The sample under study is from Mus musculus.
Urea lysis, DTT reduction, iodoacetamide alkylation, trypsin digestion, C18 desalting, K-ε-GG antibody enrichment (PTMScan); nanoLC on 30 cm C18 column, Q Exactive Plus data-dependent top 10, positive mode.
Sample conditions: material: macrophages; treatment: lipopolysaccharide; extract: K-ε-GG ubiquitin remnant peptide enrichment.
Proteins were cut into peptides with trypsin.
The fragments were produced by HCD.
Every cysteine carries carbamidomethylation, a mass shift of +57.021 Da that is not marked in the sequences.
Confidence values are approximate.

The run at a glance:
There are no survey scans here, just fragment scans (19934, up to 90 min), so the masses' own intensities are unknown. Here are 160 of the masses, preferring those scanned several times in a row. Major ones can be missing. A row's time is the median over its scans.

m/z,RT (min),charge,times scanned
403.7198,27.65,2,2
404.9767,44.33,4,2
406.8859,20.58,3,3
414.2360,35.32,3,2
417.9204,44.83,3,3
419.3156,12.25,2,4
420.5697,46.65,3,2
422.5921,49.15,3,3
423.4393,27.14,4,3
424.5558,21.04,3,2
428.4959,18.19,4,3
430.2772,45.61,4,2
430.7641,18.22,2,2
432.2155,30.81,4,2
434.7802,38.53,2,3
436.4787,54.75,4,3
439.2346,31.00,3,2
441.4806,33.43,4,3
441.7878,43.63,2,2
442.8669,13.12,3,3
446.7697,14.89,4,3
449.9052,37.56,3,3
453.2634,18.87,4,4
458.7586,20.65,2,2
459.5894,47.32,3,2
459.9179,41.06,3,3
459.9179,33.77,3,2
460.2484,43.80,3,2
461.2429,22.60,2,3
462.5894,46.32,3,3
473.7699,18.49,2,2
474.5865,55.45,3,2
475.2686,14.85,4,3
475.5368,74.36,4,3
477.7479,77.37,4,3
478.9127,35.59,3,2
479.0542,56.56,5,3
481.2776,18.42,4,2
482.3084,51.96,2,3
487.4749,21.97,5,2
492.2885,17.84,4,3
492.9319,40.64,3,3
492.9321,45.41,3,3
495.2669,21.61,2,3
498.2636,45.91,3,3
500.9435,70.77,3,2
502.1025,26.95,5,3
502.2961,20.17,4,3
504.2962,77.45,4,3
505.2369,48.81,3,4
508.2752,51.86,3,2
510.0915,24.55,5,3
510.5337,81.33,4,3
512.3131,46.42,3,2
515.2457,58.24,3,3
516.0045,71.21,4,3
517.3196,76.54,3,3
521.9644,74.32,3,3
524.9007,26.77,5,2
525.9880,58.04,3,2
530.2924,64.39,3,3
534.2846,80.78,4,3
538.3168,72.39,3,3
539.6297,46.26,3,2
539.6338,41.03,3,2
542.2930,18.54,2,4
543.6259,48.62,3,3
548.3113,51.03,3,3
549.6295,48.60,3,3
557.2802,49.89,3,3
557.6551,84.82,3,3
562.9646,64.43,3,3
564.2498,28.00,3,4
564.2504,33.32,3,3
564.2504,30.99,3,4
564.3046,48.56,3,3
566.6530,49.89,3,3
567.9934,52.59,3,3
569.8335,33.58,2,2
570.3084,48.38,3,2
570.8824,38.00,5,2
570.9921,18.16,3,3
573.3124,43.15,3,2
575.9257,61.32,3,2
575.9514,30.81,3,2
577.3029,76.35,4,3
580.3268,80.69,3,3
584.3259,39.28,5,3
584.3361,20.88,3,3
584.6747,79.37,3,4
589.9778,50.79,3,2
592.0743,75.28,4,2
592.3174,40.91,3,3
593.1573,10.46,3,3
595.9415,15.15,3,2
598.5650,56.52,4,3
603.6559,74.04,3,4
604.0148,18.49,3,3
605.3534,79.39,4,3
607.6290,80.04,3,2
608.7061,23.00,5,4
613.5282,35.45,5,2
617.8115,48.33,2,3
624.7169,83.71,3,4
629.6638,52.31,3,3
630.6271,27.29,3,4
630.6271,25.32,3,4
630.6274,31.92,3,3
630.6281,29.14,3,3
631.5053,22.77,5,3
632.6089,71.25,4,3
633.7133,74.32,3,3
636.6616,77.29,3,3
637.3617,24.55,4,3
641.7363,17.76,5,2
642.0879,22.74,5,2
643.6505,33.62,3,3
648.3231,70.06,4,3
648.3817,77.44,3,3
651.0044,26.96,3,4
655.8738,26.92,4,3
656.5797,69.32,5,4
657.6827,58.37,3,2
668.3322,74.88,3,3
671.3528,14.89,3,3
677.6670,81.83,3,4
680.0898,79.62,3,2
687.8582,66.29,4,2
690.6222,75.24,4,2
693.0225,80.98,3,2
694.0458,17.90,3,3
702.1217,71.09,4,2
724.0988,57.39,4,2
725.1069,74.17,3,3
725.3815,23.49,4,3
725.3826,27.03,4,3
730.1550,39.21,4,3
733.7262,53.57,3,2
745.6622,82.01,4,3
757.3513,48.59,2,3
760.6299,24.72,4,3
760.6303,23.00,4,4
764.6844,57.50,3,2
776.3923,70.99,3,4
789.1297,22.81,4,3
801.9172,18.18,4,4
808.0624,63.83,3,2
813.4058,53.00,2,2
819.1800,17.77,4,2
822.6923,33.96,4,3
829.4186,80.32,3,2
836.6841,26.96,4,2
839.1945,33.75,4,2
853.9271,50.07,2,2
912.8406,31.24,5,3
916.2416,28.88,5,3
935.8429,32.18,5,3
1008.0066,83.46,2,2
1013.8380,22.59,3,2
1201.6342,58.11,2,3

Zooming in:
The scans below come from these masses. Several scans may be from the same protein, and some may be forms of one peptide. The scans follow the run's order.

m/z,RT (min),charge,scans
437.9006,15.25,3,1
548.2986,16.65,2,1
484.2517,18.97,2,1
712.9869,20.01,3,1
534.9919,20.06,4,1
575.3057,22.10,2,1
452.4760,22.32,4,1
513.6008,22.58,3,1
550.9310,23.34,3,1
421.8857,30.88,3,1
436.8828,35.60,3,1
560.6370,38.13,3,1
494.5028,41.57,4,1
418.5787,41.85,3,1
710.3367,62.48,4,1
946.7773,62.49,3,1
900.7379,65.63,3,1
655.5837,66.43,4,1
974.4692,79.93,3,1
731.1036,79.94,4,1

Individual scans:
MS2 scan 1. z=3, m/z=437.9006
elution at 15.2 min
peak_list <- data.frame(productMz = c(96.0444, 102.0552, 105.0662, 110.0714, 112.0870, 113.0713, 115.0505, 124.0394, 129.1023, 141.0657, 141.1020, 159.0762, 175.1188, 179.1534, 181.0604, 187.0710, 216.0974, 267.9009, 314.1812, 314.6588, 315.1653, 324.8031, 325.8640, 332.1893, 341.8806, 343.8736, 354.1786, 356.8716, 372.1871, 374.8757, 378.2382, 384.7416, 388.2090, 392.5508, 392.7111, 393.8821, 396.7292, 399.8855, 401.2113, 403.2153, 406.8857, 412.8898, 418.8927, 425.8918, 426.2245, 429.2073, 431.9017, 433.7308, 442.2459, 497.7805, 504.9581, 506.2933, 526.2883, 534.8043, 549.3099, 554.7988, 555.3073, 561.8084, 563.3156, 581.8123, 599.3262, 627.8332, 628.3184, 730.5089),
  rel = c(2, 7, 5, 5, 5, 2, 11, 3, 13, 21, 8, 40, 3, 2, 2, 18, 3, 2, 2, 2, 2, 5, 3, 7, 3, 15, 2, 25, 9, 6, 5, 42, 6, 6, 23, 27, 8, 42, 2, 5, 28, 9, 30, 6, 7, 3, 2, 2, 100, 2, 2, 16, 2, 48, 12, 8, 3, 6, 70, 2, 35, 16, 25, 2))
Fragment ions:
m/z 175.1188: y1
m/z 628.3184: y5
m/z 314.6588: y5++
m/z 392.7111: y6++
m/z 442.2459: y7++
m/z 563.3156: y8++
m/z 627.8332: y9++
m/z 418.8927: y9+++
m/z 187.0710: b2
m/z 429.2073: b3
m/z 433.7308: y7-NH3++
m/z 554.7988: y8-NH3++
m/z 159.0762: a2
m/z 401.2113: a3
m/z 431.9017: precursor-H2O+++
m/z 102.0552: Imm-E
m/z 112.0870: Imm-R-NH3
Assignment: GEK(+114.04)VRPNQNR
Probability: 0.99

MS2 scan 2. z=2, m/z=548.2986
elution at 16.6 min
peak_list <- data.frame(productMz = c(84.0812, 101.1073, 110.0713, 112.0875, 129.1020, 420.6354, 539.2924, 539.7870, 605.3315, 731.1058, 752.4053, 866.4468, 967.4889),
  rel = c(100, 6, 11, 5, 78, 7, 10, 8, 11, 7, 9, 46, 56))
Fragment ions:
m/z 605.3315: y4
m/z 752.4053: y5
m/z 866.4468: y6
m/z 967.4889: y7
m/z 101.1073: a1
m/z 539.2924: precursor-H2O++
m/z 539.7870: precursor-NH3++
m/z 84.0812: Imm-K-NH3
m/z 112.0875: Imm-R-NH3
Assignment: KTNFTK(+114.04)SR
Probability: 0.99

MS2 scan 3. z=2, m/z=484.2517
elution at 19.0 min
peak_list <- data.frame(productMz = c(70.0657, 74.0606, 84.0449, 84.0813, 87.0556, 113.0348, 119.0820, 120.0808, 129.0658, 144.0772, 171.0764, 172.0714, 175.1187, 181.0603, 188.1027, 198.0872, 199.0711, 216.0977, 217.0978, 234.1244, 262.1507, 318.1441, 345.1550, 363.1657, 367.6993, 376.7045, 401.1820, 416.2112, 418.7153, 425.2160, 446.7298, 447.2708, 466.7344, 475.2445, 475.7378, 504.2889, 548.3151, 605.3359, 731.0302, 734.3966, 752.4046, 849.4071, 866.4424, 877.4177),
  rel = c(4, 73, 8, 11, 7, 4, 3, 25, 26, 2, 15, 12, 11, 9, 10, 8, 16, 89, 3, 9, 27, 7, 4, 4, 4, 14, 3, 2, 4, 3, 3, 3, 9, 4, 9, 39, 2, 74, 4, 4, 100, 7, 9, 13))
Relative to scan 2, the neutral mass is about 128.09 Da lighter. Recurring here: that scan's y4, y5 and y6.
Fragment ions:
m/z 175.1187: y1
m/z 262.1507: y2
m/z 504.2889: y3
m/z 605.3359: y4
m/z 752.4046: y5
m/z 376.7045: y5++
m/z 866.4424: y6
m/z 216.0977: b2
m/z 363.1657: b3
m/z 734.3966: y5-H2O
m/z 367.6993: y5-H2O++
m/z 425.2160: y6-NH3++
m/z 198.0872: b2-H2O
m/z 199.0711: b2-NH3
m/z 345.1550: b3-H2O
m/z 74.0606: a1
m/z 188.1027: a2
m/z 475.2445: precursor-H2O++
m/z 475.7378: precursor-NH3++
m/z 87.0556: Imm-N
m/z 120.0808: Imm-F
Assignment: TNFTK(+114.04)SR
Probability: 0.99

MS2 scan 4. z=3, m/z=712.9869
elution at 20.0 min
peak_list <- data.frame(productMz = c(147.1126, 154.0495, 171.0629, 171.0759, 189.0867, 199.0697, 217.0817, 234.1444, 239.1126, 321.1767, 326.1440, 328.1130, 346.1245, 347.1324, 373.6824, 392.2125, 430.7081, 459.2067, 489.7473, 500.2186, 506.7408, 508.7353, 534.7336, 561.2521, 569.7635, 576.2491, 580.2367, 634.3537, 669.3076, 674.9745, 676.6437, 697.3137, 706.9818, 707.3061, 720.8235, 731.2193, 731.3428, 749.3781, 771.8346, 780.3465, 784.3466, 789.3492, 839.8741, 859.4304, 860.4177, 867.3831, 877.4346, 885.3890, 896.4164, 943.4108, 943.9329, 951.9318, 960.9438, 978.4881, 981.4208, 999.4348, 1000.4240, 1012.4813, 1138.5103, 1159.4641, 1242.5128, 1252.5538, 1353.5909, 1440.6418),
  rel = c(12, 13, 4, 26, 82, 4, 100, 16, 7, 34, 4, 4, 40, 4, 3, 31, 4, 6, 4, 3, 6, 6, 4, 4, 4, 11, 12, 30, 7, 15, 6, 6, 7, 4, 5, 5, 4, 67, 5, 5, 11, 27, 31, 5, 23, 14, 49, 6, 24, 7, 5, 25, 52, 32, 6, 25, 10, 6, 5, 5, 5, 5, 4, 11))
Fragment ions:
m/z 147.1126: y1
m/z 234.1444: y2
m/z 321.1767: y3
m/z 392.2125: y4
m/z 634.3537: y5
m/z 749.3781: y6
m/z 877.4346: y7
m/z 978.4881: y8
m/z 489.7473: y8++
m/z 1138.5103: y9
m/z 569.7635: y9++
m/z 1252.5538: y10
m/z 1353.5909: y11
m/z 1440.6418: y12
m/z 720.8235: y12++
m/z 789.3492: y13++
m/z 839.8741: y14++
m/z 896.4164: y15++
m/z 960.9438: y16++
m/z 217.0817: b2
m/z 346.1245: b3
m/z 459.2067: b4
m/z 697.3137: b6
m/z 784.3466: b7
m/z 885.3890: b8
m/z 999.4348: b9
m/z 500.2186: b9++
m/z 1159.4641: b10
m/z 580.2367: b10++
m/z 859.4304: y7-H2O
m/z 860.4177: y7-NH3
m/z 430.7081: y7-NH3++
m/z 561.2521: y9-NH3++
m/z 780.3465: y13-H2O++
m/z 951.9318: y16-H2O++
m/z 199.0697: b2-H2O
m/z 328.1130: b3-H2O
m/z 867.3831: b8-H2O
m/z 981.4208: b9-H2O
m/z 1242.5128: b11-H2O
m/z 943.4108: b16-H2O++
m/z 189.0867: a2
m/z 706.9818: precursor-H2O+++
m/z 707.3061: precursor-NH3+++
m/z 239.1126: int TH
m/z 326.1440: int THS
Assignment: SEELTHSTNCTQDK(+114.04)ASSK
Probability: 0.99

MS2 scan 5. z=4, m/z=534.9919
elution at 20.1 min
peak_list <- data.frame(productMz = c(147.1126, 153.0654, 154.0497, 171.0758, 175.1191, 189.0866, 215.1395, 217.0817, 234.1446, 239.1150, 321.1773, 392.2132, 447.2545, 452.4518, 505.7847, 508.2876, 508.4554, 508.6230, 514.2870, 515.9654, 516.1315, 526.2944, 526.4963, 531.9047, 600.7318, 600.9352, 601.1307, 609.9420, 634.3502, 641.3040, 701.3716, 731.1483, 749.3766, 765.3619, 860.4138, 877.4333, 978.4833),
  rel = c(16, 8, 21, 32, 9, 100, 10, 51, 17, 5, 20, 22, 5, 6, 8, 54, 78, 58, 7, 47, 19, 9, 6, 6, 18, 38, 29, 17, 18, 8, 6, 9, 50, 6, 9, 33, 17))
The same neutral mass as scan 4, in a different charge state and at about the same time. Shared peaks include that scan's y1, y2, y3, y4, y5, y6, y7 and y8.
Fragment ions:
m/z 147.1126: y1
m/z 234.1446: y2
m/z 321.1773: y3
m/z 392.2132: y4
m/z 634.3502: y5
m/z 749.3766: y6
m/z 877.4333: y7
m/z 978.4833: y8
m/z 217.0817: b2
m/z 860.4138: y7-NH3
m/z 189.0866: a2
m/z 215.1395: int LT
m/z 239.1150: int TH
Assignment: SEELTHSTNCTQDK(+114.04)ASSK
Probability: 0.99

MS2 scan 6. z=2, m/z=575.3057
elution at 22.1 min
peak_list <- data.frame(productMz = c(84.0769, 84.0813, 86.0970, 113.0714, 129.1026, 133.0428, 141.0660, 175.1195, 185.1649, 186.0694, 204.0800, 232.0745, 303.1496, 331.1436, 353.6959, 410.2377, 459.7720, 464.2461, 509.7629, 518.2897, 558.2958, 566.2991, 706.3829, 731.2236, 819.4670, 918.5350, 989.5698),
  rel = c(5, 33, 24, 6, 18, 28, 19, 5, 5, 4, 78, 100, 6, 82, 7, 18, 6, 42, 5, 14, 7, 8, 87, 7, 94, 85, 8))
Fragment ions:
m/z 175.1195: y1
m/z 464.2461: y4
m/z 706.3829: y5
m/z 353.6959: y5++
m/z 819.4670: y6
m/z 410.2377: y6++
m/z 918.5350: y7
m/z 459.7720: y7++
m/z 989.5698: y8
m/z 232.0745: b2
m/z 331.1436: b3
m/z 133.0428: a1
m/z 204.0800: a2
m/z 303.1496: a3
m/z 566.2991: precursor-H2O++
m/z 86.0970: Imm-L/I
Assignment: CAVIK(+114.04)TSTR
Probability: 0.99

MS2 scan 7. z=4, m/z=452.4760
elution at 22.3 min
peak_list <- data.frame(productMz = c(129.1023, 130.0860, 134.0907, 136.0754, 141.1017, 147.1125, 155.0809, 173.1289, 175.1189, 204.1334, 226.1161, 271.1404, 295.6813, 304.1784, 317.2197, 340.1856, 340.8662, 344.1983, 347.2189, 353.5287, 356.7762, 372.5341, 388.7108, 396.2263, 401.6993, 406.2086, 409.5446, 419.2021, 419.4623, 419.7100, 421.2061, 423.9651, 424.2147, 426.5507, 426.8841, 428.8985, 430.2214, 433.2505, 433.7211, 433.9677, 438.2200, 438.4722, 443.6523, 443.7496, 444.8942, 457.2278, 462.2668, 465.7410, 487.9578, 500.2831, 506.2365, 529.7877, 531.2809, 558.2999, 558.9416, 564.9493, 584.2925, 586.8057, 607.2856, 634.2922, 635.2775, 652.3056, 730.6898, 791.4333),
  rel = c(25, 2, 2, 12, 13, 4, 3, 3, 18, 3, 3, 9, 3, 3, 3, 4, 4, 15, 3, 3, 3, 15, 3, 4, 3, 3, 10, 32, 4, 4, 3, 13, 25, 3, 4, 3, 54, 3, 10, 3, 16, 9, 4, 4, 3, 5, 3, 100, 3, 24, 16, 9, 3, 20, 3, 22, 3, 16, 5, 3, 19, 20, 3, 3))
Fragment ions:
m/z 175.1189: y1
m/z 531.2809: y4
m/z 344.1983: y5++
m/z 430.2214: y7++
m/z 465.7410: y8++
m/z 586.8057: y9++
m/z 304.1784: b2
m/z 419.2021: b3
m/z 506.2365: b4
m/z 635.2775: b5
m/z 457.2278: y8-NH3++
m/z 607.2856: a5
Assignment: RFDSEK(+114.04)AGDREVQR
Probability: 0.99

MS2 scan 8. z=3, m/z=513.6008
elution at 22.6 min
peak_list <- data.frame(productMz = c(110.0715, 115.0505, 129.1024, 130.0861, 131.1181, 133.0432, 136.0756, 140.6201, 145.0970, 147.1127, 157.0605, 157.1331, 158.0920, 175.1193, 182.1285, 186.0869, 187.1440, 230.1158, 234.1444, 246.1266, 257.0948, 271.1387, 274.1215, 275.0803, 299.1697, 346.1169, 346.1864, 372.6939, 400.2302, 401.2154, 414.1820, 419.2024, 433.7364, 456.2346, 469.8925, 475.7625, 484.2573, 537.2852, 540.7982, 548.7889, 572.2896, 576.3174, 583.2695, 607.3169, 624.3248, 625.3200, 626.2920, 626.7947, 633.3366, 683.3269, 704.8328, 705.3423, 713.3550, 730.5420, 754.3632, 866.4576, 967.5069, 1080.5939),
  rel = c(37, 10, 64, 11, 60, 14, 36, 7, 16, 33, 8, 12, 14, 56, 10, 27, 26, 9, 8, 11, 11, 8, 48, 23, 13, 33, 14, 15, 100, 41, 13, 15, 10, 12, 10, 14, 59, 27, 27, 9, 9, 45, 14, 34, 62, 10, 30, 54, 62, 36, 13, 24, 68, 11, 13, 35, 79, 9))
Fragment ions:
m/z 175.1193: y1
m/z 400.2302: y3
m/z 537.2852: y4
m/z 624.3248: y5
m/z 866.4576: y6
m/z 433.7364: y6++
m/z 967.5069: y7
m/z 484.2573: y7++
m/z 1080.5939: y8
m/z 540.7982: y8++
m/z 576.3174: y9++
m/z 633.3366: y10++
m/z 713.3550: y11++
m/z 274.1215: b2
m/z 572.2896: b5
m/z 158.0920: y1-NH3
m/z 704.8328: y11-NH3++
m/z 246.1266: a2
m/z 186.0869: int NA
m/z 275.0803: int CN
m/z 299.1697: int NAI
m/z 346.1169: int CNA
m/z 110.0715: Imm-H
m/z 133.0432: Imm-C(cam)
Assignment: ICNAITK(+114.04)SHPQR
Probability: 0.99

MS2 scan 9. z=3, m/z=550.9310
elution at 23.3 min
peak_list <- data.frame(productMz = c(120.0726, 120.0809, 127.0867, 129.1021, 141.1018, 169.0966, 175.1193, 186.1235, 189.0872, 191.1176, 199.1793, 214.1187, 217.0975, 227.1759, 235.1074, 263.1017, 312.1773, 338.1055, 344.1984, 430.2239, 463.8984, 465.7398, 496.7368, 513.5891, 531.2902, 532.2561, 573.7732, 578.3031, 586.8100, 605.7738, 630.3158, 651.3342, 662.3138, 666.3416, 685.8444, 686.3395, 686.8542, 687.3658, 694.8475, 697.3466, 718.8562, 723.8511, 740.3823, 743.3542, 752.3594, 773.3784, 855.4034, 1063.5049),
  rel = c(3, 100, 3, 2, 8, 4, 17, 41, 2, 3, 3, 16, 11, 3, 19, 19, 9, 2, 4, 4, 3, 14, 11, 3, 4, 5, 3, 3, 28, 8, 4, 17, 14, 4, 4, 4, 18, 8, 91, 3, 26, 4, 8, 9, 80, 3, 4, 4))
Against scan 7, the neutral mass is about 156.10 Da lighter. The peaks in common include that scan's y1, y4, y5++, y7++, y8++ and y9++. Shifted by that mass: scan 7's b3 to 263.1017 (b2 here).
Fragment ions:
m/z 175.1193: y1
m/z 531.2902: y4
m/z 344.1984: y5++
m/z 430.2239: y7++
m/z 465.7398: y8++
m/z 586.8100: y9++
m/z 651.3342: y10++
m/z 694.8475: y11++
m/z 752.3594: y12++
m/z 263.1017: b2
m/z 578.3031: y9-NH3++
m/z 685.8444: y11-H2O++
m/z 686.3395: y11-NH3++
m/z 743.3542: y12-H2O++
m/z 235.1074: a2
m/z 120.0809: Imm-F
Assignment: FDSEK(+114.04)AGDREVQR
Probability: 0.99

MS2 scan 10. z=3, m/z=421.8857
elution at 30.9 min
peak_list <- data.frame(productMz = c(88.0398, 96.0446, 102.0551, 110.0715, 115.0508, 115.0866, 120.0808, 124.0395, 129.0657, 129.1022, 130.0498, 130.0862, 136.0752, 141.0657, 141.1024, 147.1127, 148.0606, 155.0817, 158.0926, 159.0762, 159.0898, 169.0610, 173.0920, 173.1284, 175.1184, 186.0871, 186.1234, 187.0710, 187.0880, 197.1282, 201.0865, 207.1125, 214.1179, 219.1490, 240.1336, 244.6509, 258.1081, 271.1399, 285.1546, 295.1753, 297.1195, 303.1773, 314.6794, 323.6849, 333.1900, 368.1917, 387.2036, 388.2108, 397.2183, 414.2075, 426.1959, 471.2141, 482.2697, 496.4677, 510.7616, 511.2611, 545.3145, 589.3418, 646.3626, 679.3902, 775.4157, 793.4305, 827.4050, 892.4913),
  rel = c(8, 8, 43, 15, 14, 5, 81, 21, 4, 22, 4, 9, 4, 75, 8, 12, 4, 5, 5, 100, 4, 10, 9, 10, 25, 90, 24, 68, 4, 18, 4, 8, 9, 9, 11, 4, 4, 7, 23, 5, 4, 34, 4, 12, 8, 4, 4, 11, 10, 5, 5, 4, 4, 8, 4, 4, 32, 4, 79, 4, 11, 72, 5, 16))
Fragment ions:
m/z 175.1184: y1
m/z 303.1773: y2
m/z 545.3145: y3
m/z 646.3626: y4
m/z 323.6849: y4++
m/z 793.4305: y5
m/z 397.2183: y5++
m/z 892.4913: y6
m/z 187.0710: b2
m/z 258.1081: b3
m/z 471.2141: b5
m/z 158.0926: y1-NH3
m/z 314.6794: y4-H2O++
m/z 775.4157: y5-H2O
m/z 388.2108: y5-H2O++
m/z 169.0610: b2-H2O
m/z 159.0762: a2
m/z 173.0920: int EA-CO
m/z 186.0871: int AN
m/z 186.1234: int NV-CO
m/z 201.0865: int EA
m/z 214.1179: int NV
m/z 285.1546: int ANV
m/z 102.0551: Imm-E
m/z 120.0808: Imm-F
m/z 187.0880: int AN 13C
Assignment: GEANVFTK(+114.04)QR
Probability: 0.99

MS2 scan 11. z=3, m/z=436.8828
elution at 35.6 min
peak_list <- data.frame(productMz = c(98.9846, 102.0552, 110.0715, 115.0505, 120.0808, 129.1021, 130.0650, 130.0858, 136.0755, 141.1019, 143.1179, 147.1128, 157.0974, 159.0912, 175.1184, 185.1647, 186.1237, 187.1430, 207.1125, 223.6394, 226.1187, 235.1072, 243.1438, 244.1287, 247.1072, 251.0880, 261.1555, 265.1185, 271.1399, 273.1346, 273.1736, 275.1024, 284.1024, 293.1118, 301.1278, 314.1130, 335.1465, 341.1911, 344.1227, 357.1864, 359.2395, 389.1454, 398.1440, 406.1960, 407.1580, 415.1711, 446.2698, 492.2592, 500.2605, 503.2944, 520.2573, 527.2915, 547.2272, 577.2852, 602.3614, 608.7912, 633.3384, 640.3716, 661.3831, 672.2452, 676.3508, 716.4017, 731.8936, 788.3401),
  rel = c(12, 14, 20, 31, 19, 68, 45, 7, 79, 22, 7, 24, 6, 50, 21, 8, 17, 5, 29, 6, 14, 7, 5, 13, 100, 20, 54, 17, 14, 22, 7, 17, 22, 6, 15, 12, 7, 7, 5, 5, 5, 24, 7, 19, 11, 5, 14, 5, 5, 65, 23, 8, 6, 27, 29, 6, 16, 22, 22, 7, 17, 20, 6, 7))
Fragment ions:
m/z 147.1128: y1
m/z 261.1555: y2
m/z 503.2944: y3
m/z 602.3614: y4
m/z 716.4017: y5
m/z 293.1118: b2
m/z 407.1580: b3
m/z 129.1021: y1-H2O
m/z 130.0858: y1-NH3
m/z 243.1438: y2-H2O
m/z 244.1287: y2-NH3
m/z 500.2605: y7-NH3++
m/z 275.1024: b2-H2O
m/z 389.1454: b3-H2O
m/z 788.3401: b6-H2O
m/z 102.0552: a1
m/z 265.1185: a2
m/z 415.1711: int NWN
m/z 136.0755: Imm-Y
m/z 159.0912: Imm-W
Assignment: EYNWNVK(+114.04)NK
Probability: 0.99

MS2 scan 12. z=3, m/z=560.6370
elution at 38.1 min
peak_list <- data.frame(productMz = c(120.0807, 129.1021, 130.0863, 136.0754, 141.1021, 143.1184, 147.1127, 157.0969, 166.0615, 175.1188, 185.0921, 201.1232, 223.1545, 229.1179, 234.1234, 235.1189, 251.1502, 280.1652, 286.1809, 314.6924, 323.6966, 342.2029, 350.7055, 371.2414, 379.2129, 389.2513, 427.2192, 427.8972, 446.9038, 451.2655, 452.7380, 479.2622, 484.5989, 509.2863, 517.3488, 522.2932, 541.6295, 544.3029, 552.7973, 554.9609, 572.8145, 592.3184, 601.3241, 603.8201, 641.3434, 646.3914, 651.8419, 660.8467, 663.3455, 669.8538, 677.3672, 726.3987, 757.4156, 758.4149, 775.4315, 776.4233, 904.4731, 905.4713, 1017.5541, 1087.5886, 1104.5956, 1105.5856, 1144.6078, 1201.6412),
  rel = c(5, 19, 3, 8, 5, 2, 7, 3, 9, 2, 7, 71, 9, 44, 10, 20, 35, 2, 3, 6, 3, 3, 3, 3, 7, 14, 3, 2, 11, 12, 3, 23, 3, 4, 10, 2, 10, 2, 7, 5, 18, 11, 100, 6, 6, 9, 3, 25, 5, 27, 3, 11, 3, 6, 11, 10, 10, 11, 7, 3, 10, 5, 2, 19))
Fragment ions:
m/z 147.1127: y1
m/z 389.2513: y2
m/z 517.3488: y3
m/z 646.3914: y4
m/z 323.6966: y4++
m/z 775.4315: y5
m/z 904.4731: y6
m/z 452.7380: y6++
m/z 1017.5541: y7
m/z 509.2863: y7++
m/z 1104.5956: y8
m/z 552.7973: y8++
m/z 1201.6412: y9
m/z 601.3241: y9++
m/z 669.8538: y10++
m/z 446.9038: y10+++
m/z 726.3987: y11++
m/z 484.5989: y11+++
m/z 522.2932: y12+++
m/z 229.1179: b2
m/z 342.2029: b3
m/z 479.2622: b4
m/z 663.3455: b6
m/z 776.4233: b7
m/z 905.4713: b8
m/z 129.1021: y1-H2O
m/z 130.0863: y1-NH3
m/z 371.2414: y2-H2O
m/z 314.6924: y4-H2O++
m/z 757.4156: y5-H2O
m/z 379.2129: y5-H2O++
m/z 592.3184: y9-H2O++
m/z 660.8467: y10-H2O++
m/z 758.4149: b7-H2O
m/z 201.1232: a2
m/z 451.2655: a4
m/z 554.9609: precursor-NH3+++
m/z 157.0969: int PS-CO
m/z 185.0921: int PS
m/z 223.1545: int LH-CO
m/z 235.1189: int HP
m/z 251.1502: int LH
m/z 427.2192: int PSLE
Assignment: DLLHPSLEEEKK(+114.04)K
Probability: 0.98

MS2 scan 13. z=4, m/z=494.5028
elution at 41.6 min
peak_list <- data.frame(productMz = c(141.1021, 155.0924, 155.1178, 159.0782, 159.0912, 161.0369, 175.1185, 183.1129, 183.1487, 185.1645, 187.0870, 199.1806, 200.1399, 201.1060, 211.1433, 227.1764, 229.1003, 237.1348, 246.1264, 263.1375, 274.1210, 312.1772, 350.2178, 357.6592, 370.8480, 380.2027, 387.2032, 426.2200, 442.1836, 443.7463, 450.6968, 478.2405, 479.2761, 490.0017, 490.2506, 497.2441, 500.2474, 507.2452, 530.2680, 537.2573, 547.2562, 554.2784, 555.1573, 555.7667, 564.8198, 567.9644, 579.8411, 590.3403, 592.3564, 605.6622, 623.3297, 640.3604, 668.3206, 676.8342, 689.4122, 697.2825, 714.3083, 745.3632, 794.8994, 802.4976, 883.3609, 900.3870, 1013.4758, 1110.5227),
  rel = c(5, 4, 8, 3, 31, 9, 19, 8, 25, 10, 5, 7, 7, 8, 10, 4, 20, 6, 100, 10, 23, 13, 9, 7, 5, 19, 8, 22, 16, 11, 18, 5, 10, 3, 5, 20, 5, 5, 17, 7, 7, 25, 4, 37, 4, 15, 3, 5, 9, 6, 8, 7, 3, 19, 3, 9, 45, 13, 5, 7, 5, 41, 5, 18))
Fragment ions:
m/z 175.1185: y1
m/z 312.1772: y2
m/z 426.2200: y3
m/z 554.2784: y4
m/z 714.3083: y5
m/z 357.6592: y5++
m/z 900.3870: y6
m/z 450.6968: y6++
m/z 1013.4758: y7
m/z 1110.5227: y8
m/z 555.7667: y8++
m/z 370.8480: y8+++
m/z 676.8342: y9++
m/z 745.3632: y10++
m/z 497.2441: y10+++
m/z 794.8994: y11++
m/z 530.2680: y11+++
m/z 567.9644: y12+++
m/z 605.6622: y13+++
m/z 274.1210: b2
m/z 387.2032: b3
m/z 623.3297: b5
m/z 537.2573: y4-NH3
m/z 697.2825: y5-NH3
m/z 883.3609: y6-NH3
m/z 442.1836: y6-NH3++
m/z 547.2562: y8-NH3++
m/z 668.3206: y9-NH3++
m/z 246.1264: a2
m/z 490.0017: precursor-H2O++++
m/z 490.2506: precursor-NH3++++
m/z 183.1487: int PI-CO
m/z 199.1806: int LI-CO
m/z 211.1433: int PI
m/z 227.1764: int LI
m/z 237.1348: int VH
m/z 350.2178: int IVH
m/z 380.2027: int HK(+114.04)
m/z 590.3403: int HK(+114.04)PI
m/z 592.3564: int IVHK(+114.04)
m/z 159.0912: Imm-W
Assignment: CLIVHK(+114.04)PIWCQNHR
Probability: 0.99

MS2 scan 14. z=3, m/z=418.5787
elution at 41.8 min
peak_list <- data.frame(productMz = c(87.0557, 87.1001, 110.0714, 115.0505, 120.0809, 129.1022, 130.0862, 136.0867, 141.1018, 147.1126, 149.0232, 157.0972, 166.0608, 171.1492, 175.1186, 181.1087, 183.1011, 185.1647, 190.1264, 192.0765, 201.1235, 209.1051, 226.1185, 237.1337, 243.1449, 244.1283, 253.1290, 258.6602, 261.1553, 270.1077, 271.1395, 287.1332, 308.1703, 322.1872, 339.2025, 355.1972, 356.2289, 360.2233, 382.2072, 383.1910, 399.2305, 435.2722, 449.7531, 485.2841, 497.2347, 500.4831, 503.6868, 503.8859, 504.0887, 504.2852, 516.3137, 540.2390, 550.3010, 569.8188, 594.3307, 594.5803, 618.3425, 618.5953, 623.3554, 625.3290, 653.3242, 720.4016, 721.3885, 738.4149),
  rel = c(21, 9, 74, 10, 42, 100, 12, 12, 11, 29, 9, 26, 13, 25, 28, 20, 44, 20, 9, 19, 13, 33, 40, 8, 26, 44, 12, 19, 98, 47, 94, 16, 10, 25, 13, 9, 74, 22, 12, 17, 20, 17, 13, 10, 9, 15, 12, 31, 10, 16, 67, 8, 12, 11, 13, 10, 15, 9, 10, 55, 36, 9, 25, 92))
Fragment ions:
m/z 147.1126: y1
m/z 261.1553: y2
m/z 360.2233: y3
m/z 516.3137: y5
m/z 258.6602: y5++
m/z 449.7531: y9++
m/z 356.2289: b2
m/z 625.3290: b5
m/z 738.4149: b6
m/z 129.1022: y1-H2O
m/z 130.0862: y1-NH3
m/z 243.1449: y2-H2O
m/z 244.1283: y2-NH3
m/z 339.2025: b2-NH3
m/z 435.2722: b3-H2O
m/z 720.4016: b6-H2O
m/z 721.3885: b6-NH3
m/z 270.1077: int PGD
m/z 271.1395: int GVN
m/z 383.1910: int PGDL
m/z 87.0557: Imm-N
Assignment: LK(+114.04)PGDLVGVNK
Probability: 0.99

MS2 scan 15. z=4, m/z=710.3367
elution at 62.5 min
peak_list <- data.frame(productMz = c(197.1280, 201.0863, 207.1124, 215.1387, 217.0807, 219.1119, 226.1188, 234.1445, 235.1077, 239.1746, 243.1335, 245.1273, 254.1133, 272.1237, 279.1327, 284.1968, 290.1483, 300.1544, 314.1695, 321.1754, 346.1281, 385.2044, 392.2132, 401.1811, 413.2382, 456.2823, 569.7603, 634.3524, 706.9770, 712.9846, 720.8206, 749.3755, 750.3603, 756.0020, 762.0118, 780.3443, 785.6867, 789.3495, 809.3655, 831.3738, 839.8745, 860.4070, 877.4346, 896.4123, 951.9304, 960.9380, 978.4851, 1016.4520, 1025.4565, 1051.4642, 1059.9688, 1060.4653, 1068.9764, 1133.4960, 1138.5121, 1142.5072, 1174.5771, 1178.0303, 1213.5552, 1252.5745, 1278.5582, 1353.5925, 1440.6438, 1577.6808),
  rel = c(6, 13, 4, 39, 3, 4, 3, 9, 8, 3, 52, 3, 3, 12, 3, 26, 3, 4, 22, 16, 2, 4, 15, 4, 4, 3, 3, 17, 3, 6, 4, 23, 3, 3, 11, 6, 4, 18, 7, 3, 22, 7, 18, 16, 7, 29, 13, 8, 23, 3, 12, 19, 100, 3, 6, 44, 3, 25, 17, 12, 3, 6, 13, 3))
Compared with scan 4, the neutral mass is about 701.38 Da heavier. Shared peaks include that scan's y9++, y11, y12, y12++, y13++, y14++, y15++ and y16++.
Fragment ions:
m/z 234.1445: y2
m/z 321.1754: y3
m/z 392.2132: y4
m/z 634.3524: y5
m/z 749.3755: y6
m/z 877.4346: y7
m/z 978.4851: y8
m/z 1138.5121: y9
m/z 569.7603: y9++
m/z 1353.5925: y11
m/z 1440.6438: y12
m/z 720.8206: y12++
m/z 1577.6808: y13
m/z 789.3495: y13++
m/z 839.8745: y14++
m/z 896.4123: y15++
m/z 960.9380: y16++
m/z 1025.4565: y17++
m/z 1068.9764: y18++
m/z 712.9846: y18+++
m/z 1142.5072: y19++
m/z 762.0118: y19+++
m/z 1178.0303: y20++
m/z 785.6867: y20+++
m/z 1213.5552: y21++
m/z 809.3655: y21+++
m/z 284.1968: b3
m/z 413.2382: b4
m/z 860.4070: y7-NH3
m/z 780.3443: y13-H2O++
m/z 951.9304: y16-H2O++
m/z 1016.4520: y17-H2O++
m/z 1059.9688: y18-H2O++
m/z 1060.4653: y18-NH3++
m/z 1133.4960: y19-H2O++
m/z 197.1280: int LT-H2O
m/z 201.0863: int EA
m/z 207.1124: int FS-CO
m/z 215.1387: int LT
m/z 217.0807: int SE
m/z 219.1119: int AF
m/z 235.1077: int FS
m/z 243.1335: int LE
m/z 254.1133: int EAA-H2O
m/z 272.1237: int EAA
m/z 290.1483: int AAF
m/z 314.1695: int LEA
m/z 385.2044: int LEAA
Assignment: GILEAAFSEELTHSTNCTQDK(+114.04)ASSK
Probability: 0.99

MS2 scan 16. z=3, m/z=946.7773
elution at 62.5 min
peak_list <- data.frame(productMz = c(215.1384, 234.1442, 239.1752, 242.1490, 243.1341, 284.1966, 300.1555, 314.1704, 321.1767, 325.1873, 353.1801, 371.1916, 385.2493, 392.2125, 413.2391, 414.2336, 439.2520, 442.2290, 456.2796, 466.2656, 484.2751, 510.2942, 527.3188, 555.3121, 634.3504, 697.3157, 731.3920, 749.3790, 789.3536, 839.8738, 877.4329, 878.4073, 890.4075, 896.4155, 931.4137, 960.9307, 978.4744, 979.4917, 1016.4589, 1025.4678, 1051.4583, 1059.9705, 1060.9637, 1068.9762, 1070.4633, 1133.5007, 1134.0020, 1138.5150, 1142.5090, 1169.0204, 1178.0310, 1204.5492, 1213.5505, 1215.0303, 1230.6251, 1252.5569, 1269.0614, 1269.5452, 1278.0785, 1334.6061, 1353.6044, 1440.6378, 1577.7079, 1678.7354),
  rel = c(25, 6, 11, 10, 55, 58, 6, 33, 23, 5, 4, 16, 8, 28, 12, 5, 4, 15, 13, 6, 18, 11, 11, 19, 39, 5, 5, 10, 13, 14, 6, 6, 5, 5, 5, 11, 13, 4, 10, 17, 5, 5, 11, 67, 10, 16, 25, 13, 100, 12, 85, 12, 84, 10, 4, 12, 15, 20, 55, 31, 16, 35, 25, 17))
Same neutral mass as scan 15, at another charge and at about the same time. The peaks in common include scan 15's y14++, y15++, y16++, y17++, y18++, y19++, y20++ and y21++.
Fragment ions:
m/z 234.1442: y2
m/z 321.1767: y3
m/z 392.2125: y4
m/z 634.3504: y5
m/z 749.3790: y6
m/z 877.4329: y7
m/z 978.4744: y8
m/z 1138.5150: y9
m/z 1252.5569: y10
m/z 1353.6044: y11
m/z 1440.6378: y12
m/z 1577.7079: y13
m/z 789.3536: y13++
m/z 1678.7354: y14
m/z 839.8738: y14++
m/z 896.4155: y15++
m/z 960.9307: y16++
m/z 1025.4678: y17++
m/z 1068.9762: y18++
m/z 1142.5090: y19++
m/z 1178.0310: y20++
m/z 1213.5505: y21++
m/z 1278.0785: y22++
m/z 1334.6061: y23++
m/z 284.1966: b3
m/z 413.2391: b4
m/z 484.2751: b5
m/z 555.3121: b6
m/z 1016.4589: y17-H2O++
m/z 1059.9705: y18-H2O++
m/z 1133.5007: y19-H2O++
m/z 1134.0020: y19-NH3++
m/z 1169.0204: y20-H2O++
m/z 1204.5492: y21-H2O++
m/z 1269.0614: y22-H2O++
m/z 1269.5452: y22-NH3++
m/z 466.2656: b5-H2O
m/z 456.2796: a5
m/z 527.3188: a6
m/z 215.1384: int LT
m/z 243.1341: int LE
m/z 314.1704: int LEA
Assignment: GILEAAFSEELTHSTNCTQDK(+114.04)ASSK
Probability: 0.99

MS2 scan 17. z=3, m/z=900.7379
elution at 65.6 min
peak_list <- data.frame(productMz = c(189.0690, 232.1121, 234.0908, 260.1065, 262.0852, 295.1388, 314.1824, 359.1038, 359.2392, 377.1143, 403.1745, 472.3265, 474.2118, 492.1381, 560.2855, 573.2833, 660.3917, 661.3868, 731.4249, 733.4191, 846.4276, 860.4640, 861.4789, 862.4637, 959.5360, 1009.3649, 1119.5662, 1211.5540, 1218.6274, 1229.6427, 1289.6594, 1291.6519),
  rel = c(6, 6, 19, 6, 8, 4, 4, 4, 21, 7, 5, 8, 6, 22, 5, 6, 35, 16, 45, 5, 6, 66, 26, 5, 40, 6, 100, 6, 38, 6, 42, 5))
Fragment ions:
m/z 359.2392: y3
m/z 472.3265: y4
m/z 660.3917: y6
m/z 731.4249: y7
m/z 860.4640: y8
m/z 959.5360: y9
m/z 1119.5662: y10
m/z 560.2855: y10++
m/z 1218.6274: y11
m/z 1289.6594: y12
m/z 846.4276: y14++
m/z 262.0852: b2
m/z 377.1143: b3
m/z 492.1381: b4
m/z 1009.3649: b9
m/z 1211.5540: y21-NH3++
m/z 359.1038: b3-H2O
m/z 234.0908: a2
m/z 189.0690: int GM
m/z 232.1121: int VC-CO
m/z 260.1065: int VC
m/z 314.1824: int K(+114.04)A
m/z 403.1745: int CK(+114.04)
m/z 474.2118: int CK(+114.04)A
m/z 573.2833: int CK(+114.04)AV
Assignment: CTDDFNGAQCK(+114.04)AVCVEAGMIALR
Probability: 0.99

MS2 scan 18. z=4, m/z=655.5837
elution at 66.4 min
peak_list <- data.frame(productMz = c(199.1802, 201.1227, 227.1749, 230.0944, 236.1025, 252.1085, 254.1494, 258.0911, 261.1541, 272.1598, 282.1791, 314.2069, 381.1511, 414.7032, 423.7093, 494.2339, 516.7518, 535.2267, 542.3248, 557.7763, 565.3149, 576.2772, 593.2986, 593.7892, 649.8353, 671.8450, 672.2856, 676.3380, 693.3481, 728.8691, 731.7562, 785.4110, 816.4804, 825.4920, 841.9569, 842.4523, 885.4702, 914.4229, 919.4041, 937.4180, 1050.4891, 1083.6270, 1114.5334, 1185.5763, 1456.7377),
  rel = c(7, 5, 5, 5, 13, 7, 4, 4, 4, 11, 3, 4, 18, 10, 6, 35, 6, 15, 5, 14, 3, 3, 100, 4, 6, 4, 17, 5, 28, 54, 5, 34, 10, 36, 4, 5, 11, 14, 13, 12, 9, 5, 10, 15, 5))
Fragment ions:
m/z 261.1541: y2
m/z 535.2267: y5
m/z 672.2856: y6
m/z 914.4229: y7
m/z 1114.5334: y9
m/z 557.7763: y9++
m/z 1185.5763: y10
m/z 649.8353: y11++
m/z 693.3481: y12++
m/z 1456.7377: y13
m/z 728.8691: y13++
m/z 785.4110: y14++
m/z 841.9569: y15++
m/z 885.4702: y16++
m/z 676.3380: y18+++
m/z 252.1085: b2
m/z 381.1511: b3
m/z 494.2339: b4
m/z 593.2986: b5
m/z 937.4180: b8
m/z 1050.4891: b9
m/z 576.2772: b5-NH3
m/z 919.4041: b8-H2O
m/z 516.7518: b9-H2O++
m/z 199.1802: int LI-CO
m/z 201.1227: int SL
m/z 227.1749: int LI
m/z 230.0944: int PC-CO
m/z 254.1494: int IAS-H2O
m/z 258.0911: int PC
m/z 272.1598: int IAS
m/z 314.2069: int SLI
m/z 842.4523: y15++ 13C
Assignment: NHEIVPCSLIASIASLK(+114.04)HGGCNK
Probability: 0.99

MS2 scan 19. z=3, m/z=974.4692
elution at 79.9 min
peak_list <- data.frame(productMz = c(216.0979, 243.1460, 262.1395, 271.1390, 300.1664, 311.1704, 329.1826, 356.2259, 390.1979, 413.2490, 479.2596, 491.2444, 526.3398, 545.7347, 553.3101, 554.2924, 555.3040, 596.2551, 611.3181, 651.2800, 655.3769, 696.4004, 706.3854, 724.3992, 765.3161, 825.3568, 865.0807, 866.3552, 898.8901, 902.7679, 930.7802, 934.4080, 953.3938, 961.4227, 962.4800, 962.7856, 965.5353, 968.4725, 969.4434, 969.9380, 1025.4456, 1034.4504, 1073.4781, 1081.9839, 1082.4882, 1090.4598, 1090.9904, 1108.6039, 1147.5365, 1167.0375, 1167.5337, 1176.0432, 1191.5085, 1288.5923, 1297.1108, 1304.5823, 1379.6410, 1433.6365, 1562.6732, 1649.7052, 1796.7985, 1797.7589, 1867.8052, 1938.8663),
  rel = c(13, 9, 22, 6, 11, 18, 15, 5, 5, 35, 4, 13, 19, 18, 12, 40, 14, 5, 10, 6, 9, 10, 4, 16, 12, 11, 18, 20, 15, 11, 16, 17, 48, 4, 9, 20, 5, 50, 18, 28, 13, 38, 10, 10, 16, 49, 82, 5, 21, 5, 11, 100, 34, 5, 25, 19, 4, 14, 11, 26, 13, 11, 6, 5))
Fragment ions:
m/z 262.1395: y2
m/z 390.1979: y3
m/z 491.2444: y4
m/z 651.2800: y5
m/z 765.3161: y6
m/z 866.3552: y7
m/z 953.3938: y8
m/z 1090.4598: y9
m/z 545.7347: y9++
m/z 1191.5085: y10
m/z 596.2551: y10++
m/z 1304.5823: y11
m/z 1433.6365: y12
m/z 1562.6732: y13
m/z 1649.7052: y14
m/z 825.3568: y14++
m/z 1796.7985: y15
m/z 898.8901: y15++
m/z 1867.8052: y16
m/z 934.4080: y16++
m/z 1938.8663: y17
m/z 969.9380: y17++
m/z 1034.4504: y18++
m/z 1090.9904: y19++
m/z 1147.5365: y20++
m/z 1176.0432: y21++
m/z 1297.1108: y22++
m/z 865.0807: y22+++
m/z 902.7679: y23+++
m/z 216.0979: b2
m/z 329.1826: b3
m/z 961.4227: y17-NH3++
m/z 1025.4456: y18-H2O++
m/z 1081.9839: y19-H2O++
m/z 1082.4882: y19-NH3++
m/z 1167.0375: y21-H2O++
m/z 1167.5337: y21-NH3++
m/z 1288.5923: y22-NH3++
m/z 311.1704: b3-H2O
m/z 553.3101: b4-H2O
m/z 554.2924: b4-NH3
m/z 611.3181: b5-NH3
m/z 724.3992: b6-NH3
m/z 965.5353: b8-H2O
m/z 1108.6039: b10-NH3
m/z 1379.6410: b24-NH3++
m/z 968.4725: precursor-H2O+++
m/z 300.1664: int K(+114.04)G
m/z 356.2259: int IK(+114.04)
m/z 413.2490: int IK(+114.04)G
Assignment: QSIK(+114.04)GILEAAFSEELTHSTNCTQDK
Probability: 0.99

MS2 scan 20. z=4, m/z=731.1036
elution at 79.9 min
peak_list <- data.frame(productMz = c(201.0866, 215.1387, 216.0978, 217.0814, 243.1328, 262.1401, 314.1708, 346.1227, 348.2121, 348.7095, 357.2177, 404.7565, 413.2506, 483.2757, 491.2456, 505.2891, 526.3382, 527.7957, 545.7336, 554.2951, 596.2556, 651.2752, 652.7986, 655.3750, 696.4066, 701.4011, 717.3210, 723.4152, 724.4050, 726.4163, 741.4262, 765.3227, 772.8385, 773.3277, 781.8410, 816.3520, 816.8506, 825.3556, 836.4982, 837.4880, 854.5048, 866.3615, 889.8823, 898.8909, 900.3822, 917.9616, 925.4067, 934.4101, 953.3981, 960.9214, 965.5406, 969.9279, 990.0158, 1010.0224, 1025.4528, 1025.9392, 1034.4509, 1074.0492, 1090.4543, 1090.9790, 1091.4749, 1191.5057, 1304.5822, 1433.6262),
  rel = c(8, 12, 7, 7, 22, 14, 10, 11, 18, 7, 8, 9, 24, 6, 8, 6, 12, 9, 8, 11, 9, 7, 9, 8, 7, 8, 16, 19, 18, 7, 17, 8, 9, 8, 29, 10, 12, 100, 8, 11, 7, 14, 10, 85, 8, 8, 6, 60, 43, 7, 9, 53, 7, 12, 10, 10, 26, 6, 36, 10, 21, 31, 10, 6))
Same neutral mass as scan 19, in a different charge state and at about the same time. Recurring here: scan 19's y11, y12, y14++, y15++, y16++, y17++, y18++ and y19++.
Fragment ions:
m/z 262.1401: y2
m/z 491.2456: y4
m/z 651.2752: y5
m/z 765.3227: y6
m/z 866.3615: y7
m/z 953.3981: y8
m/z 1090.4543: y9
m/z 545.7336: y9++
m/z 1191.5057: y10
m/z 596.2556: y10++
m/z 1304.5822: y11
m/z 652.7986: y11++
m/z 1433.6262: y12
m/z 717.3210: y12++
m/z 781.8410: y13++
m/z 825.3556: y14++
m/z 898.8909: y15++
m/z 934.4101: y16++
m/z 969.9279: y17++
m/z 1034.4509: y18++
m/z 1090.9790: y19++
m/z 216.0978: b2
m/z 741.4262: b6
m/z 854.5048: b7
m/z 527.7957: b9++
m/z 772.8385: y13-H2O++
m/z 773.3277: y13-NH3++
m/z 816.3520: y14-H2O++
m/z 816.8506: y14-NH3++
m/z 889.8823: y15-H2O++
m/z 925.4067: y16-H2O++
m/z 960.9214: y17-H2O++
m/z 1025.4528: y18-H2O++
m/z 1025.9392: y18-NH3++
m/z 554.2951: b4-NH3
m/z 723.4152: b6-H2O
m/z 724.4050: b6-NH3
m/z 836.4982: b7-H2O
m/z 837.4880: b7-NH3
m/z 965.5406: b8-H2O
m/z 483.2757: b8-H2O++
m/z 201.0866: int EA
m/z 215.1387: int LT
m/z 217.0814: int SE
m/z 243.1328: int LE
m/z 314.1708: int LEA
m/z 346.1227: int SEE
m/z 413.2506: int IK(+114.04)G
m/z 526.3382: int IK(+114.04)GI
m/z 1091.4749: y19++ 13C
Assignment: QSIK(+114.04)GILEAAFSEELTHSTNCTQDK
Probability: 0.99

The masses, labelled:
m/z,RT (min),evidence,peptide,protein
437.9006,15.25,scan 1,GEK(+114.04)VRPNQNR,Larp4b
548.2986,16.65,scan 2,KTNFTK(+114.04)SR,C3ar1
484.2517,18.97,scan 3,TNFTK(+114.04)SR,C3ar1
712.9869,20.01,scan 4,SEELTHSTNCTQDK(+114.04)ASSK,C3ar1
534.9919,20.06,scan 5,SEELTHSTNCTQDK(+114.04)ASSK,C3ar1
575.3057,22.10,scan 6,CAVIK(+114.04)TSTR,Psmc3
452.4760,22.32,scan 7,RFDSEK(+114.04)AGDREVQR,Psmc3
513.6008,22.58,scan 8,ICNAITK(+114.04)SHPQR,Mtmr10
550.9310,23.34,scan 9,FDSEK(+114.04)AGDREVQR,Psmc3
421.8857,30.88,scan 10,GEANVFTK(+114.04)QR,Riok2
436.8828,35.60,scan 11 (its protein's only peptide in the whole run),EYNWNVK(+114.04)NK,Paf1 (rests on one peptide)
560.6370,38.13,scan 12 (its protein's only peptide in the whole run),DLLHPSLEEEKK(+114.04)K,Rps27l (rests on one peptide)
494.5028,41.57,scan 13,CLIVHK(+114.04)PIWCQNHR,C3ar1
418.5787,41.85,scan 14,LK(+114.04)PGDLVGVNK,Psmc3
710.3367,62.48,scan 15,GILEAAFSEELTHSTNCTQDK(+114.04)ASSK,C3ar1
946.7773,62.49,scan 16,GILEAAFSEELTHSTNCTQDK(+114.04)ASSK,C3ar1
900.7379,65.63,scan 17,CTDDFNGAQCK(+114.04)AVCVEAGMIALR,Psmc3
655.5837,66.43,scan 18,NHEIVPCSLIASIASLK(+114.04)HGGCNK,Riok2
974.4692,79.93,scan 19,QSIK(+114.04)GILEAAFSEELTHSTNCTQDK,C3ar1
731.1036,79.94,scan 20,QSIK(+114.04)GILEAAFSEELTHSTNCTQDK,C3ar1

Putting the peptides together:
- Scans 2, 3, 4, 5, 13, 15, 16, 19 and 20: 6 peptides of C3a anaphylatoxin chemotactic receptor (C3ar1, O09047). These scans cover residues 121-134, 358-365 and 441-469 of its 477 residues.
- Scans 6, 7, 9, 14 and 17: 5 peptides of 26S proteasome regulatory subunit 6A (Psmc3, O88685). These scans cover residues 124-132, 148-158, 298-311 and 390-412 of its 442 residues.
- Scans 10 and 18: 2 peptides of Serine/threonine-protein kinase RIO2 (Riok2, Q9CQS5). These scans cover residues 29-51 and 519-528 of its 547 residues.